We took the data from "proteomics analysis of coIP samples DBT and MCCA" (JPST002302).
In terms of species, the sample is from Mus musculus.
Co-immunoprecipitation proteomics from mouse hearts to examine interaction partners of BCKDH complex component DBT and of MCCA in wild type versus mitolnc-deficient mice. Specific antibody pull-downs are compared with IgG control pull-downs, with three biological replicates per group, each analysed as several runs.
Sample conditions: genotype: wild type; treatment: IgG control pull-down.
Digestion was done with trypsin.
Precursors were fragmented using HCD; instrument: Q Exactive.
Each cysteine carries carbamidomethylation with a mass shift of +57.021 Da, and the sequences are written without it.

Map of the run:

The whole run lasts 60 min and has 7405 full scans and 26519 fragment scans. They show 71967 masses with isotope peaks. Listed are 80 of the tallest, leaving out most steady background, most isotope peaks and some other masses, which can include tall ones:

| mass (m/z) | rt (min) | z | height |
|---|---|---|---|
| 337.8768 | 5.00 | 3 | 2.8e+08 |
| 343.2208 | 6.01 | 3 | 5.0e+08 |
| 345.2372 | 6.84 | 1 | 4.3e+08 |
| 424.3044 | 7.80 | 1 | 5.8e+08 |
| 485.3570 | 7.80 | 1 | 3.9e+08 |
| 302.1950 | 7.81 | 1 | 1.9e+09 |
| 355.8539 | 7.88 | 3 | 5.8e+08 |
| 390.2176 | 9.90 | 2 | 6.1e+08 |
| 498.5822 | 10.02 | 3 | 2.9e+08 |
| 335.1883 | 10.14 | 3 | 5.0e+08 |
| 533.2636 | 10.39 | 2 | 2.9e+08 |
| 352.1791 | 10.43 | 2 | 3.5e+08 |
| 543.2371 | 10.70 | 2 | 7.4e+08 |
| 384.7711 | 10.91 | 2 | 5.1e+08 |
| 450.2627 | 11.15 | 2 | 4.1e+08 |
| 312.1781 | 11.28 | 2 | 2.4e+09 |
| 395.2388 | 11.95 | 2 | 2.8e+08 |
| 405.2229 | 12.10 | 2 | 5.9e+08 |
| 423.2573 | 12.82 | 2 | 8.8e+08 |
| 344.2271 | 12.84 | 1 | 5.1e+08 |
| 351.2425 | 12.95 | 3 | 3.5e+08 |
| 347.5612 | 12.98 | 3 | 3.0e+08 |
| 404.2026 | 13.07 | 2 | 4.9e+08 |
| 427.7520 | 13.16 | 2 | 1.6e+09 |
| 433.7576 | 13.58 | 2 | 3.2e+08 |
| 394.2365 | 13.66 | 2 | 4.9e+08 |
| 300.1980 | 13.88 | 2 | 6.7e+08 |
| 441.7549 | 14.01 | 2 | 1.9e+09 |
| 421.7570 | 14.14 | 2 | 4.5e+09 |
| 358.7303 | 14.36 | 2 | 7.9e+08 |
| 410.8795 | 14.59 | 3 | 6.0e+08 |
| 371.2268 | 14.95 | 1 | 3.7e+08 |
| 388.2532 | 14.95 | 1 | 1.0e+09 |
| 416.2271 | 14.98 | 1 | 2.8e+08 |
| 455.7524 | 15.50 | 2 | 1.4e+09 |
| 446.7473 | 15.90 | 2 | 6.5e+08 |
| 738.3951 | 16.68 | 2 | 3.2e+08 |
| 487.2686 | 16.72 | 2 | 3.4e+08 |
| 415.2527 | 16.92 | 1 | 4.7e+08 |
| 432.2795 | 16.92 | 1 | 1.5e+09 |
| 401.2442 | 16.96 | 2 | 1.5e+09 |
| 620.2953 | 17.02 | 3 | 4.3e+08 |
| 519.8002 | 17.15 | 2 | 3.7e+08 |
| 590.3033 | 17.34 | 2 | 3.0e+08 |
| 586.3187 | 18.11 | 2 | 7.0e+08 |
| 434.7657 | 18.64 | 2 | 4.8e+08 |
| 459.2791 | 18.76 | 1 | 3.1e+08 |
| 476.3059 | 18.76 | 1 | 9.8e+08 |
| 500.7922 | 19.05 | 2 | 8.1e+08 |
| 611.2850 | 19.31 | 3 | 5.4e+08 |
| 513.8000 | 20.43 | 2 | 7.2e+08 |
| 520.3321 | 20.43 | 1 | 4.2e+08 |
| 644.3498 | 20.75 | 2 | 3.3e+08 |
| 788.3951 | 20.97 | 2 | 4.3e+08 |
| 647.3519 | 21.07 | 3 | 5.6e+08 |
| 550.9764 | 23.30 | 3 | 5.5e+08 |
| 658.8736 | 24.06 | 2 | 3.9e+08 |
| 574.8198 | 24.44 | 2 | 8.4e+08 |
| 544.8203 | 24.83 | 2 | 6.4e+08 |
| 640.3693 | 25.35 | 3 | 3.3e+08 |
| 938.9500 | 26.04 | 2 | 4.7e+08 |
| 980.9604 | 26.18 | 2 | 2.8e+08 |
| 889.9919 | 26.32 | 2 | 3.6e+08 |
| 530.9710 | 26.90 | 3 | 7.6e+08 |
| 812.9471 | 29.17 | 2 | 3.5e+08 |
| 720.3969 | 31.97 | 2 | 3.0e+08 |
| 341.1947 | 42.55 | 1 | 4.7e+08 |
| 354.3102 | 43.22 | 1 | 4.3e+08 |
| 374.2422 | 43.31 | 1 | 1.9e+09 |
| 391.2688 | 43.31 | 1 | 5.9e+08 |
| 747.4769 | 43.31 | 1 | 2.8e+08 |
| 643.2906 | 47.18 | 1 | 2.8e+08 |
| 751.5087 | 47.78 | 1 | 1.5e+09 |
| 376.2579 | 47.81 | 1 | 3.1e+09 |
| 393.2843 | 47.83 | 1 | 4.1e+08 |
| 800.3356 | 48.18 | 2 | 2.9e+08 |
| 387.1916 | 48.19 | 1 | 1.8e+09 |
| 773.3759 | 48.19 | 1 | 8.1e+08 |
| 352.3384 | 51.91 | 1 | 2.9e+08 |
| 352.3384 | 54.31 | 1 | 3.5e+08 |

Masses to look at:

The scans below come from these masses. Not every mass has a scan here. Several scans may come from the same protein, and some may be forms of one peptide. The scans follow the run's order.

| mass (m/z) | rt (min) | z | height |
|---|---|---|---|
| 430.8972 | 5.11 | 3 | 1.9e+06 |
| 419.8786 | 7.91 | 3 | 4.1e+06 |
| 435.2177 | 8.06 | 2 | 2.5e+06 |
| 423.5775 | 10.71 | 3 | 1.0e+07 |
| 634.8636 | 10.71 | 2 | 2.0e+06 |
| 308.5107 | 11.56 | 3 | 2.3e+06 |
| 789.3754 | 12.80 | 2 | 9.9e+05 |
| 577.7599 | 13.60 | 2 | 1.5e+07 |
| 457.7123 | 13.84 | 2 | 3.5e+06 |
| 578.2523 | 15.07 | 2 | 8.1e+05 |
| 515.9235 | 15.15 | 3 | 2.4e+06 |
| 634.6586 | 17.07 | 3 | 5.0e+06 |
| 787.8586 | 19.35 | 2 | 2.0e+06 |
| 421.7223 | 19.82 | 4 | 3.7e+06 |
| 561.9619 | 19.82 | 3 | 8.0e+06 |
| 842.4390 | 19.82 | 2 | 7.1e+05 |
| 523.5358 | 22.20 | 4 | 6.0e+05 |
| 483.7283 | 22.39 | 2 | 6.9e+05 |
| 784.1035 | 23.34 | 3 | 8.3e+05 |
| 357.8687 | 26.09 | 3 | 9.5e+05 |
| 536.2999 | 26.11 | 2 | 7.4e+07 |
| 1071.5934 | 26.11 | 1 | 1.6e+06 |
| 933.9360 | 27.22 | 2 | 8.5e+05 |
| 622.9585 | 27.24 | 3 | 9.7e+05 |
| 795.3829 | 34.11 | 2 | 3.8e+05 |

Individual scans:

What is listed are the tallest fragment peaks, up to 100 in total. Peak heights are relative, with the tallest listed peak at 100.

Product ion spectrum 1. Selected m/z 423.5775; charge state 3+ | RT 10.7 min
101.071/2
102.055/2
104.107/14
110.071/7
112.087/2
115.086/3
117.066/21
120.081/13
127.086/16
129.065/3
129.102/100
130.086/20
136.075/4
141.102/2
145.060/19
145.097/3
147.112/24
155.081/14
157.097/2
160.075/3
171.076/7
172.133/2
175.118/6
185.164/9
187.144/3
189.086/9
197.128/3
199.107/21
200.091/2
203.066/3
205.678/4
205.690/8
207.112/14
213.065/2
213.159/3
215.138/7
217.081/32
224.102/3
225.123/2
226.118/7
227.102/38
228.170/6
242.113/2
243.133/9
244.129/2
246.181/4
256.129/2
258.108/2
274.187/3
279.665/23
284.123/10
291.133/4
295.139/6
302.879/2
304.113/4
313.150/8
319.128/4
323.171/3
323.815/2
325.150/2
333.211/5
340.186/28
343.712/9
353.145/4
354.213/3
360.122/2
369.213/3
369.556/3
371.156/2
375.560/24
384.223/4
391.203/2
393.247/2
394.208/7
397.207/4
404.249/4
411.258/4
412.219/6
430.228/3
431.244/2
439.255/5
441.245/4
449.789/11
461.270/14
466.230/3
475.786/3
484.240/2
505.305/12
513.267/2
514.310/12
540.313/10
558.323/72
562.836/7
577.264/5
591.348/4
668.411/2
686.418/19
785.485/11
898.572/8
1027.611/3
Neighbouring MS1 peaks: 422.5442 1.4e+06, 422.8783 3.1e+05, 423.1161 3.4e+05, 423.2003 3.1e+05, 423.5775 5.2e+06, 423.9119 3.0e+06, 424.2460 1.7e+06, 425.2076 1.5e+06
Candidate: SGPELVKPGASVK (very high, 99%)
Source protein: Ighg protein (Ighg, Q8R3H6) (or a close relative)
Peaks accounted for:
129.10 → y_1-H2O
558.32 → y_6
340.19 → int. PEL
147.11 → y_1
375.56 → y_11^3
279.67 → y_6^2
117.07 → a_2
130.09 → y_1-NH3
686.42 → y_7
145.06 → b_2
461.27 → y_5
505.31 → y_10-H2O^2
514.31 → y_10^2
449.79 → y_9^2
785.49 → y_8
540.31 → y_6-H2O
284.12 → int. GPE
343.71 → y_7^2
313.15 → int. PGAS
898.57 → y_9
226.12 → int. PGA
562.84 → y_11^2
228.17 → y_2-H2O
412.22 → int. PGASV
439.26 → int. PELV
333.21 → y_3
246.18 → y_2
404.25 → y_4
397.21 → int. GPEL
353.15 → b_4-H2O
591.35 → y_12^2
224.10 → b_3-H2O
1027.61 → y_10
354.21 → int. KPGA
466.23 → b_5-H2O
102.06 → E immonium
668.41 → y_7-H2O
371.16 → b_4
242.11 → b_3
393.25 → y_8^2
484.24 → b_5

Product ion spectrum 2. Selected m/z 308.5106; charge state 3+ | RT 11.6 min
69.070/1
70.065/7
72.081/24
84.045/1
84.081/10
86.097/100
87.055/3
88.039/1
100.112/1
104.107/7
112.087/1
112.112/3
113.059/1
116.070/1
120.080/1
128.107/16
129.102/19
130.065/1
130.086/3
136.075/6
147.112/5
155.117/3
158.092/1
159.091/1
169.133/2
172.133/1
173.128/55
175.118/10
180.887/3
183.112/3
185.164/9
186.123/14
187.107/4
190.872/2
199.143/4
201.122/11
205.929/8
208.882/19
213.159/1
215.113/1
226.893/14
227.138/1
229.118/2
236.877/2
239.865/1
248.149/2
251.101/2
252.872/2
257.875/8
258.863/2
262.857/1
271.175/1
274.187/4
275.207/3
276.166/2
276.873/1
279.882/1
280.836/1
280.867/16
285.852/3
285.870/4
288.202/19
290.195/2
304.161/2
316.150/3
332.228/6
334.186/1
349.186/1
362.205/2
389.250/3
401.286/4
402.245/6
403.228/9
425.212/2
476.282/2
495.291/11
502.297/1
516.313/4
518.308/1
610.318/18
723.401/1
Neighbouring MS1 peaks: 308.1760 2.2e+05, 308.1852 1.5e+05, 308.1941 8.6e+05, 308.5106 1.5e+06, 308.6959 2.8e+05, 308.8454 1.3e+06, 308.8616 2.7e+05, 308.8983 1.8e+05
Candidate: LSLDYGKK (very high, 99%)
Source protein: Tubulin alpha-8 chain (Tuba8, Q9JJZ2)
Peaks accounted for:
86.10 → L/I immonium
173.13 → a_2
129.10 → y_1-H2O
610.32 → y_5
186.12 → int. GK
201.12 → b_2
495.29 → y_4
84.08 → K-NH3 immonium
136.08 → Y immonium
332.23 → y_3
147.11 → y_1
275.21 → y_2
183.11 → b_2-H2O
130.09 → y_1-NH3
316.15 → int. SLD
229.12 → int. LD
362.21 → y_6^2
248.15 → y_4^2
349.19 → int. YGK
723.40 → y_6
88.04 → D immonium

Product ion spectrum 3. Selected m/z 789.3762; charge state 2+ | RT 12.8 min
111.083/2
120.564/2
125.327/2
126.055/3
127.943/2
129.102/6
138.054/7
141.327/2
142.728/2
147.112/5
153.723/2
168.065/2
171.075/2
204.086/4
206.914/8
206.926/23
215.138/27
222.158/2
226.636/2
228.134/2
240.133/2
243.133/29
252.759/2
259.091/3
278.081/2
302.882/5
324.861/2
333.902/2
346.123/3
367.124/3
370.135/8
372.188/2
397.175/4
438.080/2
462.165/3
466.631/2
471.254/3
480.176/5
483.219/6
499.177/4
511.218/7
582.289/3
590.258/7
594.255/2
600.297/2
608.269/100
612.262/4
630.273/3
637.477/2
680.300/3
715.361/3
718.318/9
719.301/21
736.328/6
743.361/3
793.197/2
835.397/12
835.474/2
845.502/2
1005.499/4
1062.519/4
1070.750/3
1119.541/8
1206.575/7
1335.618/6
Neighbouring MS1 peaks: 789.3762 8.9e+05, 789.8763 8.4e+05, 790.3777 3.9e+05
Candidate: LEESGGGLVQPGGSM[Dioxidation]K (moderate, 70%); or IEESGGGLVQPGGSM[Dioxidation]K (very low, 15%)
The sequence fits with Ile and with Leu.
Source protein: Igh protein (Igh, Q6PIP8)
Fragments explained for the leading candidate:
608.27 → y_6
243.13 → b_2
215.14 → a_2
719.30 → y_7-NH3
835.40 → y_8
718.32 → y_7-H2O
1119.54 → y_12
590.26 → y_6-H2O
511.22 → y_5
1206.58 → y_13
1335.62 → y_14
736.33 → y_7
129.10 → y_1-H2O
147.11 → y_1
397.18 → y_3
1005.50 → y_10
1062.52 → y_11
612.26 → b_7-H2O
462.17 → int. PGGSM[Dioxidation]
630.27 → b_7
743.36 → b_8
346.12 → int. EES
715.36 → a_8
259.09 → int. EE
228.13 → int. VQ

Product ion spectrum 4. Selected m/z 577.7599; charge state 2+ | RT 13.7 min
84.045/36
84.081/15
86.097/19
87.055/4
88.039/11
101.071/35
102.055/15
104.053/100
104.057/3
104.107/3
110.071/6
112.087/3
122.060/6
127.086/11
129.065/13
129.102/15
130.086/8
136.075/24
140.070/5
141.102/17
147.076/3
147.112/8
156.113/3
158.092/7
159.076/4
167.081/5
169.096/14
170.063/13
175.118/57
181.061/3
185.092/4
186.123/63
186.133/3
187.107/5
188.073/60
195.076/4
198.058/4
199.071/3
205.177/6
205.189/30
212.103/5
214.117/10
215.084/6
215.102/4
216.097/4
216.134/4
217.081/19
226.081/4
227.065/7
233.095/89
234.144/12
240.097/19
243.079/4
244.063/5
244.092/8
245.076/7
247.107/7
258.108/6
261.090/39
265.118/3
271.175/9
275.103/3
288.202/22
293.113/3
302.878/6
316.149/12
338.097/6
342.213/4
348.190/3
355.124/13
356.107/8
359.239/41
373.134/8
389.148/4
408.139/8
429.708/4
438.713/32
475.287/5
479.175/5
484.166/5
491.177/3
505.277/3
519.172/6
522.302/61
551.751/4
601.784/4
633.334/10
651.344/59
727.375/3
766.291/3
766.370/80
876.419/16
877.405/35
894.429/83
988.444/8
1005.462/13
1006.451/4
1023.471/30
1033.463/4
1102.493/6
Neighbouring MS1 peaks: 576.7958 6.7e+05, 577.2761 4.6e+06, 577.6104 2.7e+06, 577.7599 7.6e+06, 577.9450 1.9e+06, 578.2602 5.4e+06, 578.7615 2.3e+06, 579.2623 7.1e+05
Candidate: MEQDEYALR (very high, 99%)
Source protein: Trifunctional enzyme subunit beta, mitochondrial (Hadhb, Q99JY0)
Peaks accounted for:
104.05 → M immonium
233.10 → a_2
894.43 → y_7
766.37 → y_6
522.30 → y_4
651.34 → y_5
175.12 → y_1
359.24 → y_3
261.09 → b_2
84.05 → E-H2O immonium
877.41 → y_7-NH3
101.07 → Q immonium
438.71 → y_7-H2O^2
1023.47 → y_8
136.08 → Y immonium
288.20 → y_2
217.08 → int. DE-CO
240.10 → int. EQ-H2O
86.10 → L/I immonium
876.42 → y_7-H2O
102.06 → E immonium
1005.46 → y_8-H2O
355.12 → int. EQD-H2O
88.04 → D immonium
633.33 → y_5-H2O
271.18 → y_2-NH3
244.09 → int. QD
373.13 → int. EQD
408.14 → int. DEY
245.08 → int. DE
227.07 → int. DE-H2O
158.09 → y_1-NH3
258.11 → int. EQ
479.18 → int. DEYA
1006.45 → y_8-NH3
216.10 → int. QD-CO
342.21 → y_3-NH3
243.08 → b_2-H2O
389.15 → b_3
505.28 → y_4-NH3
275.10 → int. EY-H2O
293.11 → int. EY
112.09 → R-NH3 immonium
265.12 → int. EY-CO
348.19 → int. YAL

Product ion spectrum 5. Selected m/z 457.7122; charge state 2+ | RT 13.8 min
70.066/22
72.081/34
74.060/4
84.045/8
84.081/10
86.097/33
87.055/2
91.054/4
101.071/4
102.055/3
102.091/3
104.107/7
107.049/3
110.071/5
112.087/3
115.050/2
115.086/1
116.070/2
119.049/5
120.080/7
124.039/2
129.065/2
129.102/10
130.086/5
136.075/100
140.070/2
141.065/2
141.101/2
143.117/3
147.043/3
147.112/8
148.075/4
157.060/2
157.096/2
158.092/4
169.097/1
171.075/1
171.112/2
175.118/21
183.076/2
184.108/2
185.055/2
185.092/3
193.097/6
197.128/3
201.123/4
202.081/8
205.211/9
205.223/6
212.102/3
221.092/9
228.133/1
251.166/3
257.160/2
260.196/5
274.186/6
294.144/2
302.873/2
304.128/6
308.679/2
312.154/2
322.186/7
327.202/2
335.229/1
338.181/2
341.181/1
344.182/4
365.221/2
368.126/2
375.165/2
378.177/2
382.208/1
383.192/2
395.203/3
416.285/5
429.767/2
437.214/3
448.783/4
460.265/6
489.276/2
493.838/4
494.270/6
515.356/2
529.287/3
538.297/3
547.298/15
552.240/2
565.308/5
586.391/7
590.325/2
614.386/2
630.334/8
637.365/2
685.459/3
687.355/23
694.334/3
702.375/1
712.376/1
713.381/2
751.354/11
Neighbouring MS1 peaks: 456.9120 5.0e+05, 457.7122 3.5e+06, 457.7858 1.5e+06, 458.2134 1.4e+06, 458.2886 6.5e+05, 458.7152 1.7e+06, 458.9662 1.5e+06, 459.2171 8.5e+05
Candidate: YGM[Oxidation]SWVR (very high, 99%)
Source protein: ScFv B8E5 protein (scFv B8E5, Q6KB05)
Peaks accounted for:
136.08 → Y immonium
72.08 → V immonium
687.36 → y_6-CH4SO
175.12 → y_1
547.30 → y_4
751.35 → y_6
221.09 → b_2
630.33 → y_5-CH4SO
274.19 → y_2
193.10 → a_2
304.13 → b_3-CH4SO
460.27 → y_3
158.09 → y_1-NH3
694.33 → y_5
112.09 → R-NH3 immonium
529.29 → y_4-H2O
257.16 → y_2-NH3
368.13 → b_3

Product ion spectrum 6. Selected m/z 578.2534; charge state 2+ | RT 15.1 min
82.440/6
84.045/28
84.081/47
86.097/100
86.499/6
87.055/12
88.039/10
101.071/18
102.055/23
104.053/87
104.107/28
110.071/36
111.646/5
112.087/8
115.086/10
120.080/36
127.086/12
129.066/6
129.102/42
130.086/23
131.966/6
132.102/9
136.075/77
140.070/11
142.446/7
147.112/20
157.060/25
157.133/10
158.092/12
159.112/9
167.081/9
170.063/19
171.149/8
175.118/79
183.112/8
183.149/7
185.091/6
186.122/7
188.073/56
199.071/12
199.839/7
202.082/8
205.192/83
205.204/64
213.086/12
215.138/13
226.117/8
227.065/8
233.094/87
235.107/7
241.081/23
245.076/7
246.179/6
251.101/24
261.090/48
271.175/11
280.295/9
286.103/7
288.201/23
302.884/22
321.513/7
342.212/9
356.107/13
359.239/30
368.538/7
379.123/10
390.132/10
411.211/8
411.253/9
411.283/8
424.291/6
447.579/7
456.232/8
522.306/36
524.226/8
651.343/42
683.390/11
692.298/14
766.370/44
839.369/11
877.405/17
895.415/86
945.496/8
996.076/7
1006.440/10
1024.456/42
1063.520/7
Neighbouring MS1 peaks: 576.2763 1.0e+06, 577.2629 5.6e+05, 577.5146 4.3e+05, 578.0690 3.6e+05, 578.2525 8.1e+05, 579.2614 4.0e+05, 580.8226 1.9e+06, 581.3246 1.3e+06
Against scan 4, the neutral mass is about 0.99 Da heavier. Recurring here: scan 4's b_2, y_1, y_2, y_3, y_4, y_5 and y_6. Shifted by that mass: scan 4's b_3 to 390.13, y_7 to 895.42, y_8 to 1024.46.
Candidate: MEQ[Deamidated]DEYALR (very high, 99%)
Source protein: Trifunctional enzyme subunit beta, mitochondrial (Hadhb, Q99JY0)
Peaks accounted for:
86.10 → L/I immonium
104.05 → M immonium
233.09 → a_2
895.42 → y_7
175.12 → y_1
136.08 → Y immonium
261.09 → b_2
766.37 → y_6
1024.46 → y_8
651.34 → y_5
522.31 → y_4
359.24 → y_3
84.05 → E-H2O immonium
102.06 → E immonium
288.20 → y_2
877.41 → y_7-H2O
158.09 → y_1-NH3
271.18 → y_2-NH3
1006.44 → y_8-H2O
390.13 → b_3
88.04 → D immonium
342.21 → y_3-NH3
112.09 → R-NH3 immonium
245.08 → int. Q[Deamidated]D
235.11 → int. YA

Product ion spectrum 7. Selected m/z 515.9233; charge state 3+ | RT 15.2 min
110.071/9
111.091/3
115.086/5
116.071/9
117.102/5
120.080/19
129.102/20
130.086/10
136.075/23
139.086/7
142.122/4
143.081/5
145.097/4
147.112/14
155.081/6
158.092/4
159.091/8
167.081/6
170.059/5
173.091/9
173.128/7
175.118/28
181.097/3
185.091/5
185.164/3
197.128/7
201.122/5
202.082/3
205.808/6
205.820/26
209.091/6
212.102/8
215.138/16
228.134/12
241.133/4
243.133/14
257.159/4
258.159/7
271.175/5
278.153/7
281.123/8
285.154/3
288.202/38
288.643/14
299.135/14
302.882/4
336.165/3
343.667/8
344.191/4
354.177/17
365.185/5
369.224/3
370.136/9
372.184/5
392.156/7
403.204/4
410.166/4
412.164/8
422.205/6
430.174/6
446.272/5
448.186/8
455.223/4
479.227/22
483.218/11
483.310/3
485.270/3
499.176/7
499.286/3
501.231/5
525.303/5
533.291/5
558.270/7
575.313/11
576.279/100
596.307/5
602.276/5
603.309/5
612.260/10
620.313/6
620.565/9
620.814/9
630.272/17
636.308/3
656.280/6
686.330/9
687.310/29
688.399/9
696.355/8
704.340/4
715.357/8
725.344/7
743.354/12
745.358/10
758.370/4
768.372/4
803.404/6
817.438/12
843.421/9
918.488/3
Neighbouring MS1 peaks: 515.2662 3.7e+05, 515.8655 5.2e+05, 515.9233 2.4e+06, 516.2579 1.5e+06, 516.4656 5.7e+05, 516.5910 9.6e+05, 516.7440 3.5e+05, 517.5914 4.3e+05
Candidate: LEESGGGLVQPGGSMK (moderate, 65%); or IEESGGGLVQPGGSMK (very low, 30%)
The sequence fits with Ile and with Leu.
Source protein: Igh protein (Igh, Q6PIP8)
Fragments explained for the leading candidate:
576.28 → y_6
687.31 → y_7-NH3
479.23 → y_5
129.10 → y_1-H2O
630.27 → b_7
215.14 → a_2
288.64 → y_6^2
299.14 → int. PGGS
147.11 → y_1
243.13 → b_2
228.13 → int. GGL
743.35 → b_8
612.26 → b_7-H2O
130.09 → y_1-NH3
686.33 → y_7-H2O
343.67 → y_7-H2O^2
715.36 → a_8
212.10 → int. PGG
558.27 → y_6-H2O
278.15 → y_2
725.34 → b_8-H2O
430.17 → int. PGGSM
803.40 → y_8
422.21 → y_4
602.28 → a_7
365.19 → y_3
704.34 → y_7
285.15 → int. GGGL
202.08 → int. SGG

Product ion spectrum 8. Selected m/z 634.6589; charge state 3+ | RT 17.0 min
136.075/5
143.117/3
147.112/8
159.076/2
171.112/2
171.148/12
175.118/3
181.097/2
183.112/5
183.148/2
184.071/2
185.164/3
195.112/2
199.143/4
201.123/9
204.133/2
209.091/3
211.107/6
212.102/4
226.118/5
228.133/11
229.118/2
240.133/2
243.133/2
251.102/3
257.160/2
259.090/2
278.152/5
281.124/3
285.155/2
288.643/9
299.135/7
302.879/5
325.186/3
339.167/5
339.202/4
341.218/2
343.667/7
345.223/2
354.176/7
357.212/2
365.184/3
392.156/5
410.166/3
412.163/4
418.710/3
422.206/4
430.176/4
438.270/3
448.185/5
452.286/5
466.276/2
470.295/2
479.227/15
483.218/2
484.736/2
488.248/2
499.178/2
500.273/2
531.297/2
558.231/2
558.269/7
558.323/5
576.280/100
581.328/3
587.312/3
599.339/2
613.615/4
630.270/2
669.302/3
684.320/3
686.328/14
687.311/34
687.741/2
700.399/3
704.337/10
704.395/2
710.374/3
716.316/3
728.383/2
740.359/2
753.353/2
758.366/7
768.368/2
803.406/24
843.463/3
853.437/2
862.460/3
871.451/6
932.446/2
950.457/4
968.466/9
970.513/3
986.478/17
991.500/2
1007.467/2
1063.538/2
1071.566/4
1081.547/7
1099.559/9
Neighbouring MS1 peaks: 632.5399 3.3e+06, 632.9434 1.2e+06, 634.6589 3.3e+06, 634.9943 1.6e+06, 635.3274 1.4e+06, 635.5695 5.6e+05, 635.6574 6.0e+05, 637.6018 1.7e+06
Candidate: EVKLEESGGGLVQPGGSMK (moderate, 65%); or EVKIEESGGGLVQPGGSMK (very low, 30%)
The sequence fits with Ile and with Leu.
Source protein: Igh protein (Igh, Q6PIP8)
Fragments explained for the leading candidate:
576.28 → y_6
687.31 → y_7-NH3
803.41 → y_8
986.48 → b_10
479.23 → y_5
686.33 → y_7-H2O
228.13 → int. VQ
704.34 → y_7
968.47 → b_10-H2O
1099.56 → b_11
288.64 → y_6^2
201.12 → a_2
147.11 → y_1
343.67 → y_7-H2O^2
299.14 → int. PGGS
558.27 → y_6-H2O
1081.55 → b_11-H2O
211.11 → b_2-H2O
226.12 → int. QP
452.29 → b_4-H2O
278.15 → y_2
1071.57 → a_11
430.18 → int. PGGSM
339.20 → b_3-H2O
212.10 → int. PGG
422.21 → y_4
325.19 → int. VQP
581.33 → b_5-H2O
365.18 → y_3
438.27 → int. LVQP
143.12 → int. GL-CO
710.37 → b_6-H2O
728.38 → b_6
229.12 → b_2
500.27 → int. KLEE
470.30 → b_4
599.34 → b_5
171.11 → int. GL
285.16 → int. GGGL
341.22 → int. LVQ
484.74 → b_10-H2O^2
243.13 → int. LE
259.09 → int. EE
357.21 → b_3

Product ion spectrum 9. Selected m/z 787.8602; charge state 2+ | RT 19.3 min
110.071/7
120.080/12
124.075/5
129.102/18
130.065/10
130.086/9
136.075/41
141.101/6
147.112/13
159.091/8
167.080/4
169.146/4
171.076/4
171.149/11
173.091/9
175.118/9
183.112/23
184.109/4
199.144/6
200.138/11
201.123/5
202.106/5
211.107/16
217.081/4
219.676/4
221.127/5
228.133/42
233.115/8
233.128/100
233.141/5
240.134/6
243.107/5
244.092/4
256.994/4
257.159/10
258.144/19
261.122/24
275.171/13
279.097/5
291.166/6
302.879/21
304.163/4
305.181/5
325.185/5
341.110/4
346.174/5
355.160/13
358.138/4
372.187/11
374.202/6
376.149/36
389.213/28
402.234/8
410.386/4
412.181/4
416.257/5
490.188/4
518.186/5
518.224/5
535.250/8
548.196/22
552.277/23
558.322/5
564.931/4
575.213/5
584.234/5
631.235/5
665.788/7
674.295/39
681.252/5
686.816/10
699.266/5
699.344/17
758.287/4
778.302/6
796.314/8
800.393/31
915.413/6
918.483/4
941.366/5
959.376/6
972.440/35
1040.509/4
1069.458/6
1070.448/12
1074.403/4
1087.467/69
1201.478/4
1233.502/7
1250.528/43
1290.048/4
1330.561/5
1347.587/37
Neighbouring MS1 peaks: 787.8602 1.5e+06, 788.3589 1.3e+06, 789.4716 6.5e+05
Candidate: INPYN[Deamidated]GDTFYNQK (very high, 99%)
Source protein: Immunoglobulin heavy variable 1-37 (Ighv1-37, A0A0A6YW32)
Peaks accounted for:
233.13 → int. PY-CO
1087.47 → y_9
1250.53 → y_10
228.13 → b_2
136.08 → Y immonium
674.30 → y_11^2
1347.59 → y_11
376.15 → int. PYN[Deamidated]
972.44 → y_8
800.39 → y_6
389.21 → y_3
261.12 → int. PY
552.28 → y_4
548.20 → int. PYN[Deamidated]GD
258.14 → y_2-NH3
129.10 → y_1-H2O
699.34 → y_5
211.11 → b_2-NH3
147.11 → y_1
275.17 → y_2
120.08 → F immonium
1070.45 → y_9-NH3
200.14 → a_2
372.19 → y_3-NH3
257.16 → y_2-H2O
130.09 → y_1-NH3
535.25 → y_4-NH3
1233.50 → y_10-NH3
915.41 → y_7
1069.46 → y_9-H2O
243.11 → int. NQ
1330.56 → y_11-NH3
279.10 → int. YN[Deamidated]
325.19 → b_3
217.08 → int. DT

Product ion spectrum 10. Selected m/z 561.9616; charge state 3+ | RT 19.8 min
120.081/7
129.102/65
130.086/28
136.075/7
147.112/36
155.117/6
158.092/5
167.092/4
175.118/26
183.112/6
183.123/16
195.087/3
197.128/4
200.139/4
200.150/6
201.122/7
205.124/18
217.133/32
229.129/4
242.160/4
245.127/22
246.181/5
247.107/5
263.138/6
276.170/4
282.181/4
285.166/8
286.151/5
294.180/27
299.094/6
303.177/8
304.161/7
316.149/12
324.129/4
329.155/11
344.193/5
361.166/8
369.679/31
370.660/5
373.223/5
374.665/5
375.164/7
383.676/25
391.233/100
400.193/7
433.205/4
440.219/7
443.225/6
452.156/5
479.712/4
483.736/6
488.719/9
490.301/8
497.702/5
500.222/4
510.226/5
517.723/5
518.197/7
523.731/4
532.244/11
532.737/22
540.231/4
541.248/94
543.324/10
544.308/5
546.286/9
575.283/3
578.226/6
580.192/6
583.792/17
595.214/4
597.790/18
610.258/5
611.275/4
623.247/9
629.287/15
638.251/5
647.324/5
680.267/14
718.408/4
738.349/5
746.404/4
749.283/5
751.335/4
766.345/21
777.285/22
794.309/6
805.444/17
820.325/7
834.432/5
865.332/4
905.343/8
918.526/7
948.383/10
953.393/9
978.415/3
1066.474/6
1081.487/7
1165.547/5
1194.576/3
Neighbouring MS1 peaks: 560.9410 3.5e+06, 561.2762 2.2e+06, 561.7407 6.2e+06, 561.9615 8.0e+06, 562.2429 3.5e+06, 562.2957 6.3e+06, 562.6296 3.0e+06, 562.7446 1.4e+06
Candidate: KAQDEGHLSDIVPFK (very high, 99%)
Source protein: Trifunctional enzyme subunit beta, mitochondrial (Hadhb, Q99JY0)
Peaks accounted for:
391.23 → y_3
541.25 → b_10^2
129.10 → y_1-H2O
147.11 → y_1
217.13 → int. PF-CO
130.09 → y_1-NH3
294.18 → y_2
383.68 → b_7^2
245.13 → int. PF
532.74 → b_10-NH3^2
766.35 → b_7
597.79 → b_11^2
805.44 → y_7
629.29 → b_6
316.15 → int. LSD
532.24 → b_10-H2O^2
490.30 → y_4
440.22 → b_8^2
120.08 → F immonium
1081.49 → b_10
201.12 → int. LS
918.53 → y_8
375.16 → b_7-NH3^2
443.23 → b_4
483.74 → b_9^2
183.11 → b_2-NH3
738.35 → a_7
373.22 → y_3-H2O
647.32 → b_12^2
276.17 → y_2-H2O
611.28 → b_6-H2O
324.13 → int. EGH
197.13 → int. VP
718.41 → y_6
200.14 → b_2
167.09 → int. GH-CO
195.09 → int. GH
1194.58 → b_11

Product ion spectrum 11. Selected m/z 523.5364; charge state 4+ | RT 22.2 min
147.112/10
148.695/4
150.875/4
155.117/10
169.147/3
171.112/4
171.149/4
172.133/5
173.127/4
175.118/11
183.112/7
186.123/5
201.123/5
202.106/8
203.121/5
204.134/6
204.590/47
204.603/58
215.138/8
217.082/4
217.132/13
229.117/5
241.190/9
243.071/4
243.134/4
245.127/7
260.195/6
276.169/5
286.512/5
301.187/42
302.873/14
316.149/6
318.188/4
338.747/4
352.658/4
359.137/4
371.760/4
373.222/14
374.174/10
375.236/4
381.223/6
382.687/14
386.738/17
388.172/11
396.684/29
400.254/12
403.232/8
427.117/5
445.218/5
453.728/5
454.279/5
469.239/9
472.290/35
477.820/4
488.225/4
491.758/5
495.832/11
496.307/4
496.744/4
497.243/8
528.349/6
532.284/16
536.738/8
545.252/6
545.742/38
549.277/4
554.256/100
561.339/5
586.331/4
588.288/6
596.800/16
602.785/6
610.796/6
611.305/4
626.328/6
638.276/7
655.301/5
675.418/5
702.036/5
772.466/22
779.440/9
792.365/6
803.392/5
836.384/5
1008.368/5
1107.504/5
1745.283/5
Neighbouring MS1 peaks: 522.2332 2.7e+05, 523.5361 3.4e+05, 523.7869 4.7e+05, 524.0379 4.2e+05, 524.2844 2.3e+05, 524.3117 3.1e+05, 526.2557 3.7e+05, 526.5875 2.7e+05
Candidate: [Delta:H(2)C(2)]-KAQDEGHLSDIVPFKVPGK (high, 85%)
Source protein: Trifunctional enzyme subunit beta, mitochondrial (Hadhb, Q99JY0)
Peaks accounted for:
554.26 → b_10^2
301.19 → y_3
545.74 → b_10-NH3^2
472.29 → int. VPFK
396.68 → b_7^2
772.47 → y_7
386.74 → y_7^2
373.22 → int. PFK
217.13 → int. PF-CO
400.25 → y_4
388.17 → b_7-NH3^2
155.12 → b_1
147.11 → y_1
469.24 → b_4
183.11 → int. LS-H2O
245.13 → int. PF
638.28 → b_6-NH3
792.37 → b_7
545.25 → b_10-H2O^2
610.80 → b_11^2
204.13 → y_2
528.35 → y_5
316.15 → int. LSD
675.42 → y_6
201.12 → int. LS
1107.50 → b_10
276.17 → int. FK
186.12 → y_2-H2O
655.30 → b_6
229.12 → int. DI
173.13 → int. LS-CO
375.24 → int. FKV
496.74 → b_9^2
488.23 → b_9-NH3^2

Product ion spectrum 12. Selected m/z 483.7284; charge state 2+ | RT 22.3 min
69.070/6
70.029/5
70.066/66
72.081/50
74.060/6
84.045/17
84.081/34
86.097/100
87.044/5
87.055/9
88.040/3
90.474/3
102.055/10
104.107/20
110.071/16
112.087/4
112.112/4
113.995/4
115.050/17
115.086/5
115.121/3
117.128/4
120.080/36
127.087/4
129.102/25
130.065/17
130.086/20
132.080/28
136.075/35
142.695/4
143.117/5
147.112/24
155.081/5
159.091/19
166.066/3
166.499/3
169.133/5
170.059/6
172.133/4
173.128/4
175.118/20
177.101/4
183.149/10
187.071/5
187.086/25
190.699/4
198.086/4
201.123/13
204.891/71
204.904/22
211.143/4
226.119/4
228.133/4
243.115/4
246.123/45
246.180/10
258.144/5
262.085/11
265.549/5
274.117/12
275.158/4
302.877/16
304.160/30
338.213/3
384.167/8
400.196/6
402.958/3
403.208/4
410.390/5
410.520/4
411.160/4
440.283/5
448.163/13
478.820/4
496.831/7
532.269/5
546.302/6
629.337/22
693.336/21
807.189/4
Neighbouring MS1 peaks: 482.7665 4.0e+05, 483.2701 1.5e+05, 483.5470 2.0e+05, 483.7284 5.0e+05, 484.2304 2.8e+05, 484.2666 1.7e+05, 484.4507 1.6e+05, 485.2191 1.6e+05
Candidate: SWM[Oxidation]NWVK (high, 95%)
Source protein: Ighg protein (Ighg, Q8R3H6)
Peaks accounted for:
72.08 → V immonium
246.12 → a_2
84.08 → K-NH3 immonium
129.10 → y_1-H2O
147.11 → y_1
629.34 → y_5-CH4SO
693.34 → y_5
130.09 → y_1-NH3
159.09 → W immonium
274.12 → b_2
246.18 → y_2
87.06 → N immonium
546.30 → y_4

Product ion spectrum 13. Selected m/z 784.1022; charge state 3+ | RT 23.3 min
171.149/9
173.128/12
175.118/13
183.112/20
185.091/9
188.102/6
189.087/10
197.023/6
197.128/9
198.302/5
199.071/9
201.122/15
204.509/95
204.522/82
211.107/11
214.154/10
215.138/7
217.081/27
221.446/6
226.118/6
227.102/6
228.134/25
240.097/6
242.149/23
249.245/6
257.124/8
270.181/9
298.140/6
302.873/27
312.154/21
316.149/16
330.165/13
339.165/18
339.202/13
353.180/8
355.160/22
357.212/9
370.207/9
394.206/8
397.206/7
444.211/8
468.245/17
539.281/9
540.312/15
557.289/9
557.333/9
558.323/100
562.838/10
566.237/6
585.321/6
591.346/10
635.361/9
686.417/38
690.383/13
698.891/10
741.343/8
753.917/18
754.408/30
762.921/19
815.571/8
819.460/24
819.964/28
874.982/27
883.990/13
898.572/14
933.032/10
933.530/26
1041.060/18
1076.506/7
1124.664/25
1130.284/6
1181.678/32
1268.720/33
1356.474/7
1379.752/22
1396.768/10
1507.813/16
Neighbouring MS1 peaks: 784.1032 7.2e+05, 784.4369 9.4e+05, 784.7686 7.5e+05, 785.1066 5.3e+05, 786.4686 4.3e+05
Relative to scan 1, the neutral mass is about 1081.57 Da heavier. Shared peaks include scan 1's y_6, y_7, y_9, y_11^2 and y_12^2.
Candidate: GVLSEVQLQQSGPELVKPGASVK (very high, 99%)
Source protein: Immunoglobulin heavy variable V1-18 (Ighv1-18, A0A0A6YXN4)
Peaks accounted for:
558.32 → y_6
686.42 → y_7
1268.72 → y_13
1181.68 → y_12
754.41 → y_15-NH3^2
819.96 → y_16^2+i
874.98 → y_17-NH3^2
217.08 → int. SE
1124.66 → y_11
228.13 → int. VQ
819.46 → y_16^2
242.15 → int. QL
1379.75 → y_14-NH3
312.15 → int. LSE-H2O
183.11 → int. LS-H2O
762.92 → y_15^2
753.92 → y_15-H2O^2
1041.06 → y_20^2
468.25 → b_5-H2O
1507.81 → y_15-NH3
316.15 → int. SEV
540.31 → y_6-H2O
201.12 → int. LS
898.57 → y_9
690.38 → y_14-NH3^2
330.17 → int. LSE
339.20 → b_4-H2O
173.13 → int. LS-CO
698.89 → y_14^2
591.35 → y_12^2
933.03 → y_18^2
1396.77 → y_14
189.09 → int. SE-CO
214.15 → int. QL-CO
562.84 → y_11^2
370.21 → int. QLQ
270.18 → b_3
199.07 → int. SE-H2O
357.21 → b_4
257.12 → int. QQ
444.21 → int. SEVQ
397.21 → int. GPEL
585.32 → b_6
226.12 → int. PGA
298.14 → int. SEV-H2O
227.10 → int. PE

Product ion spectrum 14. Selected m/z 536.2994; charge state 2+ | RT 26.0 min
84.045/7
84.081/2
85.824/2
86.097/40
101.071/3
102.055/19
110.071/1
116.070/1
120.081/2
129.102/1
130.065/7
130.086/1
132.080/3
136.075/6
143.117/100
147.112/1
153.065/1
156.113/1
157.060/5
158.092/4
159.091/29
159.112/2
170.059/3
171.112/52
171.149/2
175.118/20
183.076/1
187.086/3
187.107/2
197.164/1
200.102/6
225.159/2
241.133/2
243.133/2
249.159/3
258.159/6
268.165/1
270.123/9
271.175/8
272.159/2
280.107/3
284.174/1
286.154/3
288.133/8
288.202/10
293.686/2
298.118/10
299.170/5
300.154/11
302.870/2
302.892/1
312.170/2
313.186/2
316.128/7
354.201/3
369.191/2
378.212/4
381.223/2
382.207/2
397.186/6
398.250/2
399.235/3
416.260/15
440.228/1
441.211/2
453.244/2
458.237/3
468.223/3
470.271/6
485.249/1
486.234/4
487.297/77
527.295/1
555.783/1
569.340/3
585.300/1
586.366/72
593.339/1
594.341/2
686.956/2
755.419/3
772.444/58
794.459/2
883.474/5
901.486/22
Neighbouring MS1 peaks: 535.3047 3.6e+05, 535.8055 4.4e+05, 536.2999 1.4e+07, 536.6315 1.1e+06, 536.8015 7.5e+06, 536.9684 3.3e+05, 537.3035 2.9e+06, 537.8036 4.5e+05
Candidate: GLEWVAQIR (very high, 99%)
Source protein: Igh protein (Igh, Q6PIP8)
Peaks accounted for:
143.12 → a_2
487.30 → y_4
586.37 → y_5
772.44 → y_6
171.11 → b_2
86.10 → L/I immonium
159.09 → W immonium
901.49 → y_7
175.12 → y_1
102.06 → E immonium
416.26 → y_3
300.15 → b_3
288.20 → y_2
298.12 → int. EW-H2O
271.18 → y_2-NH3
288.13 → int. EW-CO
316.13 → int. EW
84.05 → E-H2O immonium
258.16 → int. WV-CO
200.10 → int. AQ
470.27 → y_4-NH3
883.47 → y_7-H2O
299.17 → int. VAQ
158.09 → y_1-NH3
378.21 → y_6-NH3^2
486.23 → b_4
399.24 → y_3-NH3
286.15 → int. WV
101.07 → Q immonium
458.24 → a_4
468.22 → b_4-H2O
569.34 → y_5-NH3
755.42 → y_6-NH3
293.69 → y_5^2
398.25 → y_3-H2O
243.13 → int. LE
313.19 → int. AQI
272.16 → a_3
527.30 → p-H2O^2
485.25 → int. WVAQ
585.30 → b_5

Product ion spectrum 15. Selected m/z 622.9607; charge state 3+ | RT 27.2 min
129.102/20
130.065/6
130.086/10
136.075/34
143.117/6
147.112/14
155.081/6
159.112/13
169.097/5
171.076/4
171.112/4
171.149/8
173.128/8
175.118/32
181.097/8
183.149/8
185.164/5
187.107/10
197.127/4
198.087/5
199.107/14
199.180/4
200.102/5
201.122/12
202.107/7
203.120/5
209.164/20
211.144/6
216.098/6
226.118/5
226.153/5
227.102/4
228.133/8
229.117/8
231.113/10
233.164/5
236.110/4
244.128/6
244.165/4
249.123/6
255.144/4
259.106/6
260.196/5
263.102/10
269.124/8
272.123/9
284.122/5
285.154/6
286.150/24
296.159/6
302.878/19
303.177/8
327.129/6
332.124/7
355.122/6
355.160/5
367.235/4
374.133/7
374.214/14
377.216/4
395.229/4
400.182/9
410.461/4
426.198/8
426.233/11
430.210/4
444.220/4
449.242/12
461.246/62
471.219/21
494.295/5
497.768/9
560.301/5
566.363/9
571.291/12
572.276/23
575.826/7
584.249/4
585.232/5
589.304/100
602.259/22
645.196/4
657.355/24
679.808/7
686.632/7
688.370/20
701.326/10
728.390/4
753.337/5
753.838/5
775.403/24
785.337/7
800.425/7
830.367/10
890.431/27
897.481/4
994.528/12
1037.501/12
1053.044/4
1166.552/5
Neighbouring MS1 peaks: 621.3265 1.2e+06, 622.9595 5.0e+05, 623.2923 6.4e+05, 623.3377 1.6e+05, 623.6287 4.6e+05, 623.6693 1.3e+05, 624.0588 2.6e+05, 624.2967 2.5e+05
Candidate: N[Deamidated]GVQAMVEFDSVQSAQR (very high, 98%)
Source protein: Heterogeneous nuclear ribonucleoprotein L (Hnrnpl, Q8R081)
Peaks accounted for:
589.30 → y_5
461.25 → y_4
175.12 → y_1
890.43 → y_8
775.40 → y_7
286.15 → y_2-NH3
572.28 → y_5-NH3
602.26 → b_6
471.22 → b_5
688.37 → y_6
374.21 → y_3
159.11 → int. SV-CO
571.29 → y_5-H2O
1037.50 → y_9
201.12 → int. VE-CO
263.10 → int. FD
830.37 → b_8
187.11 → int. SV
701.33 → b_7
272.12 → b_3
400.18 → b_4
303.18 → y_2
228.13 → int. VQ
229.12 → int. VE
244.13 → a_3
285.15 → int. GVQ
216.10 → int. QS
198.09 → int. QS-H2O
585.23 → b_6-NH3
169.10 → int. SV-H2O
200.10 → int. QA
1166.55 → y_10
430.21 → int. VQAM
444.22 → y_4-NH3
584.25 → b_6-H2O

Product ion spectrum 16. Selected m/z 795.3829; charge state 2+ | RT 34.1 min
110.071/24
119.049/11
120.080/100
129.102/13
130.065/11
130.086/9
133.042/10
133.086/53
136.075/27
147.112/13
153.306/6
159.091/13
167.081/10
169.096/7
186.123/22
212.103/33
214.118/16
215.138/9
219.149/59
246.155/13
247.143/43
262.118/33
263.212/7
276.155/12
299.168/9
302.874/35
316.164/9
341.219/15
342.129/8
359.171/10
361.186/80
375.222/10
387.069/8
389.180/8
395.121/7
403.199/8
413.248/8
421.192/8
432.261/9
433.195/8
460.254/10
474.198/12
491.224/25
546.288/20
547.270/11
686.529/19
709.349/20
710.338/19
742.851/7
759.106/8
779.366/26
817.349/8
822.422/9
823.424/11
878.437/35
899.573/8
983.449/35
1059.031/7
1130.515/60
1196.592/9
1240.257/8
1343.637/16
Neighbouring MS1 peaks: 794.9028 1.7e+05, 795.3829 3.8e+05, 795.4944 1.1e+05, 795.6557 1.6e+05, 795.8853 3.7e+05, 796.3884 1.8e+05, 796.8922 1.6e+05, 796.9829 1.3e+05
Candidate: VFNVFCLYGN[Deamidated]VEK (high, 85%)
Source protein: Heterogeneous nuclear ribonucleoprotein L (Hnrnpl, Q8R081)
Peaks accounted for:
120.08 → F immonium
361.19 → b_3
1130.52 → y_9
219.15 → a_2
247.14 → b_2
983.45 → y_8
262.12 → int. FN
136.08 → Y immonium
186.12 → int. NV-CO
710.34 → y_6
214.12 → int. NV
1343.64 → y_11
129.10 → y_1-H2O
147.11 → y_1
276.16 → y_2
823.42 → y_7
547.27 → y_5
375.22 → y_3
133.04 → C(cam) immonium
460.25 → b_4
130.09 → y_1-NH3
432.26 → a_4
421.19 → int. FCL

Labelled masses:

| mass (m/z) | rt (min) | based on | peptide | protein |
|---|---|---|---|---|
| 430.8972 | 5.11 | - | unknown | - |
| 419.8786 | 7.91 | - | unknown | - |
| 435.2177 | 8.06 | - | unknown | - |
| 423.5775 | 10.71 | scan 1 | SGPELVKPGASVK | Ighg (or a close relative) |
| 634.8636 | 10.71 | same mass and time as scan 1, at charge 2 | SGPELVKPGASVK | Ighg (or a close relative) |
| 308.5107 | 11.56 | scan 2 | LSLDYGKK | Tuba8 |
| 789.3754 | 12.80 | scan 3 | LEESGGGLVQPGGSM[Dioxidation]K (I or L uncertain) | Igh |
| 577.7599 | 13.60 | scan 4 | MEQDEYALR | Hadhb |
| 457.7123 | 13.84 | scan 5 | YGM[Oxidation]SWVR | scFv B8E5 |
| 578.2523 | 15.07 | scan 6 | MEQ[Deamidated]DEYALR | Hadhb |
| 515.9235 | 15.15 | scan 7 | LEESGGGLVQPGGSMK (I or L uncertain) | Igh |
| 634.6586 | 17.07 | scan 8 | EVKLEESGGGLVQPGGSMK (I or L uncertain) | Igh |
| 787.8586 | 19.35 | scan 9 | INPYN[Deamidated]GDTFYNQK | Ighv1-37 |
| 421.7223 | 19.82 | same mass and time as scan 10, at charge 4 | KAQDEGHLSDIVPFK | Hadhb |
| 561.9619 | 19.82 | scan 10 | KAQDEGHLSDIVPFK | Hadhb |
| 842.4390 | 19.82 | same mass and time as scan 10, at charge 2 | KAQDEGHLSDIVPFK | Hadhb |
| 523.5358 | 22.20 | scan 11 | [Delta:H(2)C(2)]-KAQDEGHLSDIVPFKVPGK | Hadhb |
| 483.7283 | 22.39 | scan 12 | SWM[Oxidation]NWVK | Ighg |
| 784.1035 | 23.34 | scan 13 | GVLSEVQLQQSGPELVKPGASVK | Ighv1-18 |
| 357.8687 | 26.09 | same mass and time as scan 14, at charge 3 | GLEWVAQIR | Igh |
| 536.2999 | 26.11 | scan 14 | GLEWVAQIR | Igh |
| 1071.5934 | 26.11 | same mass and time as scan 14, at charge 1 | GLEWVAQIR | Igh |
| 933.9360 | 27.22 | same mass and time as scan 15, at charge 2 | N[Deamidated]GVQAMVEFDSVQSAQR | Hnrnpl |
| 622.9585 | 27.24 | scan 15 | N[Deamidated]GVQAMVEFDSVQSAQR | Hnrnpl |
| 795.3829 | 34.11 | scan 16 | VFNVFCLYGN[Deamidated]VEK | Hnrnpl |

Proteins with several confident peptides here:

- Scans 1 and 12: 2 peptides of Ighg protein (Ighg, Q8R3H6). These scans cover residues 26-38 and 51-57 of its 474 residues. 1 of the peptides could also come from a close relative.
- Scans 3, 7, 8 and 14: 3 peptides of Igh protein (Igh, Q6PIP8). These scans cover residues 20-38 and 63-71 of its 464 residues.
- Scans 4, 6, 10 and 11: 3 peptides of Trifunctional enzyme subunit beta, mitochondrial (Hadhb, Q99JY0). These scans cover residues 240-248 and 255-273 of its 475 residues.
- Scans 15 and 16: 2 peptides of Heterogeneous nuclear ribonucleoprotein L (Hnrnpl, Q8R081). These scans cover residues 227-243 and 396-408 of its 586 residues.